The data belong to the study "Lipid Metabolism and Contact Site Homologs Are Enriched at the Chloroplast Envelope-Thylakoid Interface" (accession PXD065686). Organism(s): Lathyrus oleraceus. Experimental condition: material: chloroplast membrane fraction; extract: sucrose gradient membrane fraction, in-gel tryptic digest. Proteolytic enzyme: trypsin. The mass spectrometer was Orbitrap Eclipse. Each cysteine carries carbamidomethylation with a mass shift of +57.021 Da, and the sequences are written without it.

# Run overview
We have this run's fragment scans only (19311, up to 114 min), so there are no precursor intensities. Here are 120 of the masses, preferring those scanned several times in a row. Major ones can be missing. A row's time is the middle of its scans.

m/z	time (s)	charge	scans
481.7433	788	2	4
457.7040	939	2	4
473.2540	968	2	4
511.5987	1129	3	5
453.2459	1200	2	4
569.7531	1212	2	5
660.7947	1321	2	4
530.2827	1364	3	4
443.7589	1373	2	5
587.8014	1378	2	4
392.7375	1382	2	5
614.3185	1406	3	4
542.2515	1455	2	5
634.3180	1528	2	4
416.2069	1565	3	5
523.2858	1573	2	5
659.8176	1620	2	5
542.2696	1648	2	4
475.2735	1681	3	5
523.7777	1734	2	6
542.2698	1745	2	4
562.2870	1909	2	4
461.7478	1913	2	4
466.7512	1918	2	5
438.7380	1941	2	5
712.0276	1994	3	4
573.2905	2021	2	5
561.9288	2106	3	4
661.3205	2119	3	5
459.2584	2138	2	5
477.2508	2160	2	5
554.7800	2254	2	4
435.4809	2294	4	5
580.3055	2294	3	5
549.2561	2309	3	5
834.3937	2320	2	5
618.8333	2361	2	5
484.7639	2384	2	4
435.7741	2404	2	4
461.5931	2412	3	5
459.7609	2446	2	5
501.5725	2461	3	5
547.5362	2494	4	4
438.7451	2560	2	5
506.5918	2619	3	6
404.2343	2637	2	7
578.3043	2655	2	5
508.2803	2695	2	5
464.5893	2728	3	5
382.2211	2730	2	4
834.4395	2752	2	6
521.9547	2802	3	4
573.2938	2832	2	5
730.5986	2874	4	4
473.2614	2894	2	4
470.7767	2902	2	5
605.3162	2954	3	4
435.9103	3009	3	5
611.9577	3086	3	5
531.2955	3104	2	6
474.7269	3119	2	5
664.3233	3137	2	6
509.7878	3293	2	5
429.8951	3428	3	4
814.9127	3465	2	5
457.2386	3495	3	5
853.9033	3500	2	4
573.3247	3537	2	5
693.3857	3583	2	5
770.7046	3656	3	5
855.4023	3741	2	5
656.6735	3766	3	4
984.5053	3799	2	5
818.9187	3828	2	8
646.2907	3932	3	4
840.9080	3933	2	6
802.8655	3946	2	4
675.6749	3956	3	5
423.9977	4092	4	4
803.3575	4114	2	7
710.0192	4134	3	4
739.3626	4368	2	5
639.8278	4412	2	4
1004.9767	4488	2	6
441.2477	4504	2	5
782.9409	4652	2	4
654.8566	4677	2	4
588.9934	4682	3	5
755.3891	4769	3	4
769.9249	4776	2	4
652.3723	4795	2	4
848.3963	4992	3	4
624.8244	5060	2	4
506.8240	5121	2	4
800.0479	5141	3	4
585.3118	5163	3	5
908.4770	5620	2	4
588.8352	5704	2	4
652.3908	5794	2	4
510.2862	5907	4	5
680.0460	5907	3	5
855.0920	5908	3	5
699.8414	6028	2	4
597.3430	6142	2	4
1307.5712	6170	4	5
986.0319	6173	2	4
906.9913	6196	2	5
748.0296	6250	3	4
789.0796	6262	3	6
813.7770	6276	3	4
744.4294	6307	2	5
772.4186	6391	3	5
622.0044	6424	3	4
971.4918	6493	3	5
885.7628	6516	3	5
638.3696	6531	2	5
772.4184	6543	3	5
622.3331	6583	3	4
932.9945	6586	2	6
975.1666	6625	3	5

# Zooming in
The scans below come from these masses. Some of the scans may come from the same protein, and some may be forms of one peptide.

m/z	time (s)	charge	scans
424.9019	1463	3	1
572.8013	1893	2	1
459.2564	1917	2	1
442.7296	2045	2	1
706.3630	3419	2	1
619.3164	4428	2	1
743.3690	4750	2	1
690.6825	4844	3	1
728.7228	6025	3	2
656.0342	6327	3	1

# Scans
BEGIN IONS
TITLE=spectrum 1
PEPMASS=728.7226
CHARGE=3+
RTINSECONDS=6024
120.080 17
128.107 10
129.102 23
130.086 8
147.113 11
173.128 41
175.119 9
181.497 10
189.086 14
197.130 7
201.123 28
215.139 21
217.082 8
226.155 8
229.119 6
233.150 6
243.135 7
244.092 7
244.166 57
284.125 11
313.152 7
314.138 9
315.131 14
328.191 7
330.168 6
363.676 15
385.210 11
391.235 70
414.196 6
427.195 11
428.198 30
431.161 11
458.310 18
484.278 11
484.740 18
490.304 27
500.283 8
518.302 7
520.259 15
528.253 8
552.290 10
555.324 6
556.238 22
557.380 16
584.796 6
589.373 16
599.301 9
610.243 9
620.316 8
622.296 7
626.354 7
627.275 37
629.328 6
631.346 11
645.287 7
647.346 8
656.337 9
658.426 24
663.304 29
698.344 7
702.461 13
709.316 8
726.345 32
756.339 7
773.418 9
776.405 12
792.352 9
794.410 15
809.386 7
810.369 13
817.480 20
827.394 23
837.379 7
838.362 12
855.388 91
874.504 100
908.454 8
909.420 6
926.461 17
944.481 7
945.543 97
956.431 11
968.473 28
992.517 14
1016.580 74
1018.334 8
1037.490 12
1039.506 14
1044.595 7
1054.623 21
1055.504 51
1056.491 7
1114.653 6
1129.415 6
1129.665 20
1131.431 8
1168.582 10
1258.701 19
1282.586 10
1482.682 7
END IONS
Sequence: VTPSGANEAVEIAAGDLVVFPK 99%
Source protein: (S)-ureidoglycine aminohydrolase cupin domain-containing protein (KIW84_063535, A0A9D4WBI4)
Identified fragments:
y(8): 874.504
y(9): 945.543
y(10): 1016.580
y(3): 391.235
y(2): 244.166
b(11): 1055.504
a(2): 173.128
b(2): 201.123
y(4): 490.304
y(1)-H2O: 129.102
b(9): 827.394
int PSGANE: 556.238
int EI-CO: 215.139
y(7): 817.480
y(11): 1129.665
y(12): 1258.701
b(10): 926.461
imm. F: 120.080
y(5): 589.373
y(20)^2: 992.517
int ANE: 315.131
b(9)-NH3: 810.369
y(6): 702.461
b(11)-H2O: 1037.490
int PSGAN: 427.195
y(1): 147.113
b(4): 385.210
b(12): 1168.582
y(2)-H2O: 226.155
y(1)-NH3: 130.086
y(10)-NH3^2: 500.283
b(10)-H2O: 908.454
int PSGA: 313.152
int EI: 243.135
int NE: 244.092
b(9)-H2O: 809.386
int VE: 229.119
int NEAV: 414.196

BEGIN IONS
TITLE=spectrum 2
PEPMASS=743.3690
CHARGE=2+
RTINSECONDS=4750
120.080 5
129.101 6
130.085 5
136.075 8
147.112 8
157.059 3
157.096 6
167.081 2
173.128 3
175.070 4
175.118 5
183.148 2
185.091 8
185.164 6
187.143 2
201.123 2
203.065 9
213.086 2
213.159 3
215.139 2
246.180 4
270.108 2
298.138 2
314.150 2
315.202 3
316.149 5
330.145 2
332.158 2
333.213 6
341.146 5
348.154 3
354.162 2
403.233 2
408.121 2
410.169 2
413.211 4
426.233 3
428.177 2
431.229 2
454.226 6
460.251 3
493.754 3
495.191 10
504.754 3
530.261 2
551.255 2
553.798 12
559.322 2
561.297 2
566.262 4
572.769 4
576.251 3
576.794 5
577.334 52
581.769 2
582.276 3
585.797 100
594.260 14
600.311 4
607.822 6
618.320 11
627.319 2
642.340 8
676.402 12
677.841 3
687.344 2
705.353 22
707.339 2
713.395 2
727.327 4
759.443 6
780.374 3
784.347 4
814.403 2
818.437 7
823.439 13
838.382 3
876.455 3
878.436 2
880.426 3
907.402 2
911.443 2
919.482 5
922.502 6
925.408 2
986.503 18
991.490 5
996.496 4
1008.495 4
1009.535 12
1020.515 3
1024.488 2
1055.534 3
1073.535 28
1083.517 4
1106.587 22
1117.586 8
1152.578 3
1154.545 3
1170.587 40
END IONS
Sequence: SDLPSYM[Oxidation]VPFSVK 99%
Source protein: 5'-3' exonuclease domain-containing protein (KIW84_073122, A0A9D4ZYI5)
Identified fragments:
y(10)^2: 585.797
y(5): 577.334
y(10): 1170.587
y(9): 1073.535
y(10)-CH4SO: 1106.587
y(8): 986.503
int PSYM[Oxidation]V: 594.260
y(7): 823.439
y(10)-CH4SO^2: 553.798
y(6): 676.402
y(9)-CH4SO: 1009.535
int PSYM[Oxidation]: 495.191
b(2): 203.065
int PS: 185.091
y(11)^2: 642.340
y(1): 147.112
imm. Y: 136.075
y(3): 333.213
y(8)-CH4SO: 922.502
y(7)-CH4SO: 759.443
int PS-CO: 157.096
y(1)-H2O: 129.101
y(1)-NH3: 130.085
imm. F: 120.080
y(10)-H2O^2: 576.794
b(3): 316.149
a(2): 175.070
y(2): 246.180
y(10)-H2O: 1152.578
y(8)^2: 493.754
y(3)-H2O: 315.202
int PSY: 348.154
int PSY-H2O: 330.145
y(5)-H2O: 559.322
int VPFS: 431.229
int PFS: 332.158
int PFS-H2O: 314.150
int PS-H2O: 167.081
b(3)-H2O: 298.138

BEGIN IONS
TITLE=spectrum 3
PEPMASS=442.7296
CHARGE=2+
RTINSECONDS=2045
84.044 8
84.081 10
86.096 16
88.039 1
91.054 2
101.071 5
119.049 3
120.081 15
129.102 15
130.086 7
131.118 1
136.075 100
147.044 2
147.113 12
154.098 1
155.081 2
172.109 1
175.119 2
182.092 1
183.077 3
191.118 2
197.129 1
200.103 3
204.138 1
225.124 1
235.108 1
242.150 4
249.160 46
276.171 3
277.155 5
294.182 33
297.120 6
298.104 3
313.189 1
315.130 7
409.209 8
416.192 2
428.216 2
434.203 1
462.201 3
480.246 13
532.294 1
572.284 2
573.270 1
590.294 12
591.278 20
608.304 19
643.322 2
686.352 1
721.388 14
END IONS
Sequence: YLQADFK 99%
Source protein: Beta-amylase (KIW84_057397, A0A9D5AMU4)
Identified fragments:
imm. Y: 136.075
a(2): 249.160
y(2): 294.182
b(5): 591.278
y(5): 608.304
imm. L/I: 86.096
imm. F: 120.081
y(1)-H2O: 129.102
y(6): 721.388
y(4): 480.246
y(1): 147.113
y(5)-H2O: 590.294
imm. K-NH3: 84.081
y(3): 409.209
imm. Q-NH3: 84.044
y(1)-NH3: 130.086
int QAD: 315.130
b(2): 277.155
imm. Q: 101.071
int LQ: 242.150
y(2)-H2O: 276.171
int QADF: 462.201
int QA: 200.103
int LQAD: 428.216
b(5)-H2O: 573.270
int LQA: 313.189
imm. D: 88.039
int QA-CO: 172.109

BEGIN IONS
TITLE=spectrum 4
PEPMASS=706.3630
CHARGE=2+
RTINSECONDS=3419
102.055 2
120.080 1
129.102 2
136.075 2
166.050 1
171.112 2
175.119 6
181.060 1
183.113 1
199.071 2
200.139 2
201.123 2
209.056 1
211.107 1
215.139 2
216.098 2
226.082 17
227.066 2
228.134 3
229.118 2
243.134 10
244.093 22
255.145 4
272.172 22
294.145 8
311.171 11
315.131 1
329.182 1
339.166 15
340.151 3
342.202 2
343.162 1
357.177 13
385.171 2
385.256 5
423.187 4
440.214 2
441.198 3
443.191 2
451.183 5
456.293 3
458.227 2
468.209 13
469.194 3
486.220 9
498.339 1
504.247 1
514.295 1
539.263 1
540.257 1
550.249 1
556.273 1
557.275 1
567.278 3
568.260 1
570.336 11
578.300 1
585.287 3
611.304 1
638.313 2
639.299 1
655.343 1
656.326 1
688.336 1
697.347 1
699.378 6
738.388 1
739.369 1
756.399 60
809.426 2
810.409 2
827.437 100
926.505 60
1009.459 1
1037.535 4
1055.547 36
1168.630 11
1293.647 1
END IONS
Sequence: ENLEVAGENALPR 99%
Source protein: Beta-amylase (KIW84_057397, A0A9D5AMU4)
Identified fragments:
y(8): 827.437
y(7): 756.399
y(9): 926.505
y(10): 1055.547
b(2): 244.093
y(2): 272.172
b(2)-H2O: 226.082
b(3)-H2O: 339.166
b(3): 357.177
b(4)-H2O: 468.209
y(5): 570.336
y(11): 1168.630
int LE: 243.134
b(4): 486.220
y(6): 699.378
y(1): 175.119
y(3): 385.256
y(10)-H2O: 1037.535
y(2)-NH3: 255.145
b(4)-NH3: 469.194
b(5)-H2O: 567.278
b(3)-NH3: 340.151
int NL: 228.134
y(4): 456.293
b(5): 585.287
a(1): 102.055
a(2): 216.098
int LEV: 342.202
int LE-CO: 215.139
b(2)-NH3: 227.066
a(4): 458.227
y(8)-NH3: 810.409
int VA: 171.112
int NL-CO: 200.139
int EV-CO: 201.123
b(6)-H2O: 638.313
int EV: 229.118
y(8)-H2O: 809.426
b(5)-NH3: 568.260
b(10)-H2O: 1009.459
int EV-H2O: 211.107
y(7)-H2O: 738.388
y(7)-NH3: 739.369
int ENA: 315.131
b(6)-NH3: 639.299
a(3): 329.182
b(6): 656.326

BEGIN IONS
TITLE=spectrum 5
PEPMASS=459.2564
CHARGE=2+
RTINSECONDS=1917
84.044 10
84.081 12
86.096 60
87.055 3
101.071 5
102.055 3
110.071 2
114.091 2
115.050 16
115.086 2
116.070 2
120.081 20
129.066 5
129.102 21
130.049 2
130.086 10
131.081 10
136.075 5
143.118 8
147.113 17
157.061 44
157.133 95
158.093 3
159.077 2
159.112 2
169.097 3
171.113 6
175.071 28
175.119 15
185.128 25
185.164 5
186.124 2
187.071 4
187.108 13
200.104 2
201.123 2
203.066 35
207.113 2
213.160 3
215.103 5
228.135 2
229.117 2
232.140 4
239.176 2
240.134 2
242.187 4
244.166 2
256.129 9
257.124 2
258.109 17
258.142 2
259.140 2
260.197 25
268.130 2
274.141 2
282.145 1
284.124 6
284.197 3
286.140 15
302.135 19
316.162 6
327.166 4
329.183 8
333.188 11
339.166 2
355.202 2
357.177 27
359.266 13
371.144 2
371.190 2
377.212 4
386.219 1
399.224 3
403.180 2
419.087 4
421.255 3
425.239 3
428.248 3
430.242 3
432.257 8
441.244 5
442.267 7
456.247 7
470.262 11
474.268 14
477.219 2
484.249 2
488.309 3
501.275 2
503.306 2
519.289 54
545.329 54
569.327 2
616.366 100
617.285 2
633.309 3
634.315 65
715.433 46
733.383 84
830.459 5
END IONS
Sequence: AIVDSVTGR 99%
Source protein: peptidyl-tRNA hydrolase (KIW84_050712, A0A9D5ACT9)
Identified fragments:
a(2): 157.133
y(7): 733.383
y(6): 634.315
imm. L/I: 86.096
y(5): 519.289
b(2): 185.128
y(1): 175.119
y(3): 333.188
y(4): 432.257
y(3)-NH3: 316.162
y(2): 232.140
b(4): 399.224
y(1)-NH3: 158.093
b(3): 284.197
y(6)-NH3: 617.285
y(5)-H2O: 501.275
int DSVT: 403.180
Further peaks fit a co-eluting peptide: SDVAGEVLK [z=2] - y(1) 147.113, b(2) 203.066, y(2) 260.197, b(3) 302.135, y(3) 359.266, y(4) 488.309, y(5) 545.329, y(6) 616.366, y(7) 715.433, y(8) 830.459

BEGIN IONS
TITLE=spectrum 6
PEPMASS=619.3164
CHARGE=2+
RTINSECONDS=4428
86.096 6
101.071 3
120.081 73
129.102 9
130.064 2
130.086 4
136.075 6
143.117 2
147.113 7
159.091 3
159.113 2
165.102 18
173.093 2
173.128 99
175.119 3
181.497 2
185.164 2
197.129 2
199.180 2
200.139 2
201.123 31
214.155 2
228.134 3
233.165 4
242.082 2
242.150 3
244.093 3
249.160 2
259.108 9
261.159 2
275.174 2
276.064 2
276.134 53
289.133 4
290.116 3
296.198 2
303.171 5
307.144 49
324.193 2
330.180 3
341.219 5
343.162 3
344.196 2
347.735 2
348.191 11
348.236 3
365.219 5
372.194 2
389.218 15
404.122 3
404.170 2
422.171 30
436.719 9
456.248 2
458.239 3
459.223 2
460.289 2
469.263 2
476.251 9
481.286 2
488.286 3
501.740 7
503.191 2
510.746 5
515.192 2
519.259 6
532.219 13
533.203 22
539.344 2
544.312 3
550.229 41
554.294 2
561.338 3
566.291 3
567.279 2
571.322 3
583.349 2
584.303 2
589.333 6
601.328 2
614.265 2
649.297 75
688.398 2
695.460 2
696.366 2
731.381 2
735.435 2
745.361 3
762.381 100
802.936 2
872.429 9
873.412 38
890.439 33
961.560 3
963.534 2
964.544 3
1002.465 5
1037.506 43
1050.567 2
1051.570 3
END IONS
Sequence: SLFQLVQDCK 99%
Source protein: Beta-amylase (KIW84_057397, A0A9D5AMU4)
Identified fragments:
y(6): 762.381
a(2): 173.128
y(5): 649.297
imm. F: 120.081
int FQ: 276.134
y(2): 307.144
y(8): 1037.506
y(4): 550.229
y(7)-NH3: 873.412
y(7): 890.439
b(2): 201.123
y(3): 422.171
y(4)-NH3: 533.203
int LFQ: 389.218
y(4)-H2O: 532.219
b(3): 348.191
y(7)-H2O: 872.429
b(4): 476.251
y(1)-H2O: 129.102
y(7)-H2O^2: 436.719
y(1): 147.113
imm. L/I: 86.096
b(5): 589.333
y(8)^2: 519.259
int QLV: 341.219
y(8)-NH3^2: 510.746
int LF-CO: 233.165
y(1)-NH3: 130.086
y(2)-H2O: 289.133
b(3)-H2O: 330.180
int VQD: 343.162
int QL: 242.150
y(2)-NH3: 290.116
b(4)-H2O: 458.239
int FQLV: 488.286
b(5)-H2O: 571.322
int QDC: 404.122
int VQ: 228.134
y(6)-NH3: 745.361
int QD: 244.093
imm. Q: 101.071
a(5): 561.338
int LVQD: 456.248
int QL-CO: 214.155
int DC: 276.064
b(4)-NH3: 459.223
int VQDC: 503.191
int LF: 261.159
int VQ-CO: 200.139
b(6): 688.398

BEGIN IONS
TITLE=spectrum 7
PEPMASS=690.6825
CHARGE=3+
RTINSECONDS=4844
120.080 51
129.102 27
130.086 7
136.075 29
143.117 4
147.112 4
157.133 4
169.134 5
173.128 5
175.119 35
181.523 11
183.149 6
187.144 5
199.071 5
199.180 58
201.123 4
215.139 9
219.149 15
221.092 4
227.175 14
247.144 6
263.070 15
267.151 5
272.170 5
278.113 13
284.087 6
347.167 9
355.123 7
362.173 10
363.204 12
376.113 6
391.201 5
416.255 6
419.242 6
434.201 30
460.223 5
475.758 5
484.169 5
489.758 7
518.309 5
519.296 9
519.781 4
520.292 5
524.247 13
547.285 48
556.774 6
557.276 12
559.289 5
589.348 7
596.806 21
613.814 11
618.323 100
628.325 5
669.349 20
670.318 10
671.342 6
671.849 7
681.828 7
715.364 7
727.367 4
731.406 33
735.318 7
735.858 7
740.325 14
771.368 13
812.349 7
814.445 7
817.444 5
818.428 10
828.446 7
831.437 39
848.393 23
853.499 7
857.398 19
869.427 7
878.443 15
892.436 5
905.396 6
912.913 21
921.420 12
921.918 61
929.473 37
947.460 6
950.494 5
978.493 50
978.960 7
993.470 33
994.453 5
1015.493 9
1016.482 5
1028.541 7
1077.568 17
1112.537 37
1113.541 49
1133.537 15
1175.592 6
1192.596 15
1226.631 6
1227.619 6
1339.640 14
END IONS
Sequence: YGGLKPSQFVDM[Oxidation]IALSGDR 99%
Source protein: 5'-3' exonuclease domain-containing protein (KIW84_073122, A0A9D4ZYI5)
Identified fragments:
y(6): 618.323
imm. F: 120.080
b(9): 978.493
y(5): 547.285
b(8): 831.437
y(9)-CH4SO: 929.473
y(1): 175.119
y(9): 993.470
y(7): 731.406
y(4): 434.201
imm. Y: 136.075
b(11)^2: 596.806
precursor-CH4SO^3: 669.349
b(10): 1077.568
y(8): 878.443
int DM[Oxidation]: 263.070
int FV-CO: 219.149
b(11): 1192.596
b(12): 1339.640
b(3): 278.113
a(4): 363.204
int FVD: 362.173
b(12)^2: 670.318
y(3): 347.167
b(5): 519.296
y(10)-CH4SO: 1028.541
y(8)-CH4SO: 814.445
b(9)^2: 489.758
int FV: 247.144
b(11)-NH3: 1175.592
int PSQF: 460.223
int PSQFV: 559.289
b(4): 391.201
int LS-CO: 173.128
b(2): 221.092
int LS: 201.123

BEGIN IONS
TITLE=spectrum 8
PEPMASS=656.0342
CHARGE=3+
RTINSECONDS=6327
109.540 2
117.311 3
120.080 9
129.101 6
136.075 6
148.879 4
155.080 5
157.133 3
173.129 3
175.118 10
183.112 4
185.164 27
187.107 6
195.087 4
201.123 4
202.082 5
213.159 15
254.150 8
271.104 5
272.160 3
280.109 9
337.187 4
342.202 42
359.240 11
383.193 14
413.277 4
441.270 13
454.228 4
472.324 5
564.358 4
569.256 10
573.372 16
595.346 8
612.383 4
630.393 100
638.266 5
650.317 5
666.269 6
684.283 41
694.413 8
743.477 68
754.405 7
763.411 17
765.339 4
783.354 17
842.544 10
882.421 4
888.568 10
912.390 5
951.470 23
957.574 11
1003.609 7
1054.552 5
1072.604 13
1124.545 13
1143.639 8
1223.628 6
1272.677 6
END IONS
Sequence: VIEVPGVEADDVIGTLALR 99%
Source protein: 5'-3' exonuclease domain-containing protein (KIW84_073122, A0A9D4ZYI5)
Identified fragments:
y(6): 630.393
y(7): 743.477
b(3): 342.202
a(2): 185.164
y(15)^2: 763.411
y(5): 573.372
b(2): 213.159
int EVPG: 383.193
y(10): 1072.604
b(4): 441.270
b(11): 1124.545
y(3): 359.240
y(9): 957.574
y(1): 175.118
y(8): 842.544
int PGVEAD: 569.256
b(7): 694.413
y(11): 1143.639
b(6): 595.346
int VPG: 254.150
y(15)-H2O^2: 754.405
y(12): 1272.677
y(4): 472.324
int PG: 155.080
int PGVEA: 454.228
y(6)-H2O: 612.383
a(4): 413.277
int IGT: 272.160

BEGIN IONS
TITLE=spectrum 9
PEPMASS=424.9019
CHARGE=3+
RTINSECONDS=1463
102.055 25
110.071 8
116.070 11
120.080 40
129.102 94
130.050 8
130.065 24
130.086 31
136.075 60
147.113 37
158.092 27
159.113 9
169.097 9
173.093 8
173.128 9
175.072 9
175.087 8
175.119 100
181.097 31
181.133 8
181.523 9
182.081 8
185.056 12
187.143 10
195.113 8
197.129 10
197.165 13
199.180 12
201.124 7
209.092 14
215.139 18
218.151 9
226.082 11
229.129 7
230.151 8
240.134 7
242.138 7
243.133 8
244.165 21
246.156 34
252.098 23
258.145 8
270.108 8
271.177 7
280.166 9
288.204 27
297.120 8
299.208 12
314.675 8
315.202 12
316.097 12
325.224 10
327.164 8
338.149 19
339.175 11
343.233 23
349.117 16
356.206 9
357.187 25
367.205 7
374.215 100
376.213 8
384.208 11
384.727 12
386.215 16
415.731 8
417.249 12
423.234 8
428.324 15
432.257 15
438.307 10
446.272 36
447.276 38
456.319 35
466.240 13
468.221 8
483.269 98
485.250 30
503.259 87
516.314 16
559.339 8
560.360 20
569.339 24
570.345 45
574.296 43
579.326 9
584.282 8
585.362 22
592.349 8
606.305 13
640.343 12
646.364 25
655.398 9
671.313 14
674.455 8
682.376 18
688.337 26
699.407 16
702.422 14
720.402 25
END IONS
Sequence: KTLIENAEQAR 99%
Source protein: 5'-3' exonuclease domain-containing protein (KIW84_073122, A0A9D4ZYI5)
Identified fragments:
y(1): 175.119
y(3): 374.215
y(4): 503.259
y(5): 574.296
b(4): 456.319
y(2): 246.156
y(4)-H2O: 485.250
y(1)-NH3: 158.092
y(6): 688.337
y(3)-NH3: 357.187
imm. E: 102.055
b(3): 343.233
b(5): 585.362
b(6)-NH3: 682.376
b(6): 699.407
a(4): 428.324
y(6)-NH3: 671.313
b(3)-H2O: 325.224
b(4)-H2O: 438.307
y(3)-H2O: 356.206
b(2): 230.151
y(2)-NH3: 229.129

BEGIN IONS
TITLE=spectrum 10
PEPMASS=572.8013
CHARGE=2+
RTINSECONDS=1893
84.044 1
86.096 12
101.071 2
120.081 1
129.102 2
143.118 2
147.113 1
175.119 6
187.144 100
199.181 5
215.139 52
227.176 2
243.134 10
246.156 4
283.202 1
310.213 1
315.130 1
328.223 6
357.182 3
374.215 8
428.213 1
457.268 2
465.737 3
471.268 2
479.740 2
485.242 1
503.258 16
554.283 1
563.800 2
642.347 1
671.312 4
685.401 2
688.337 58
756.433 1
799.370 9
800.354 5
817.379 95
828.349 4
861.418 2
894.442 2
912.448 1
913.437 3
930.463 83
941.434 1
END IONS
Relative to scan 9, this peptide measures about 128.10 Da lighter. Shared peaks include scan 9's y(1), y(2), y(3), y(4) and y(6). Shifted by that mass: scan 9's b(3) to 215.139 (b(2) here), b(4) to 328.223 (b(3) here), b(5) to 457.268 (b(4) here).
Sequence: TLIENAEQAR 99%
Source protein: 5'-3' exonuclease domain-containing protein (KIW84_073122, A0A9D4ZYI5)
Identified fragments:
a(2): 187.144
y(7): 817.379
y(8): 930.463
y(6): 688.337
b(2): 215.139
y(4): 503.258
imm. L/I: 86.096
int IE: 243.134
y(7)-H2O: 799.370
y(3): 374.215
b(3): 328.223
y(1): 175.119
y(7)-NH3: 800.354
int LI-CO: 199.181
y(6)-NH3: 671.312
y(2): 246.156
y(8)^2: 465.737
y(8)-NH3: 913.437
precursor-H2O^2: 563.800
imm. Q: 101.071
int LI: 227.176
b(4): 457.268
b(5)-NH3: 554.283
b(3)-H2O: 310.213
imm. E-H2O: 84.044
int ENA: 315.130
y(4)-H2O: 485.242
int IENA: 428.213
y(8)-H2O: 912.448
b(6): 642.347

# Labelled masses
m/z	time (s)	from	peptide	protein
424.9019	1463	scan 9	KTLIENAEQAR	5'-3' exonuclease domain-containing protein (A0A9D4ZYI5)
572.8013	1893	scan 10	TLIENAEQAR	5'-3' exonuclease domain-containing protein (A0A9D4ZYI5)
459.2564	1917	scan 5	AIVDSVTGR	peptidyl-tRNA hydrolase (A0A9D5ACT9)
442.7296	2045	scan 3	YLQADFK	Beta-amylase (A0A9D5AMU4)
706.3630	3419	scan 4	ENLEVAGENALPR	Beta-amylase (A0A9D5AMU4)
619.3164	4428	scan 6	SLFQLVQDCK	Beta-amylase (A0A9D5AMU4)
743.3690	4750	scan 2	SDLPSYM[Oxidation]VPFSVK	5'-3' exonuclease domain-containing protein (A0A9D4ZYI5)
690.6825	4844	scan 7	YGGLKPSQFVDM[Oxidation]IALSGDR	5'-3' exonuclease domain-containing protein (A0A9D4ZYI5)
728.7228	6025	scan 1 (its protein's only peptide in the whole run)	VTPSGANEAVEIAAGDLVVFPK	(S)-ureidoglycine aminohydrolase cupin domain-containing protein (A0A9D4WBI4) (rests on one peptide)
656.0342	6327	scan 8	VIEVPGVEADDVIGTLALR	5'-3' exonuclease domain-containing protein (A0A9D4ZYI5)

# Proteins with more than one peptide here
- Scans 2, 7, 8, 9 and 10: 5 peptides of 5'-3' exonuclease domain-containing protein (KIW84_073122, A0A9D4ZYI5). These scans cover residues 236-254, 303-321, 363-373 and 383-395 of its 442 residues.
- Scans 3, 4 and 6: 3 peptides of Beta-amylase (KIW84_057397, A0A9D5AMU4). These scans cover residues 146-155, 284-290 and 453-465 of its 596 residues.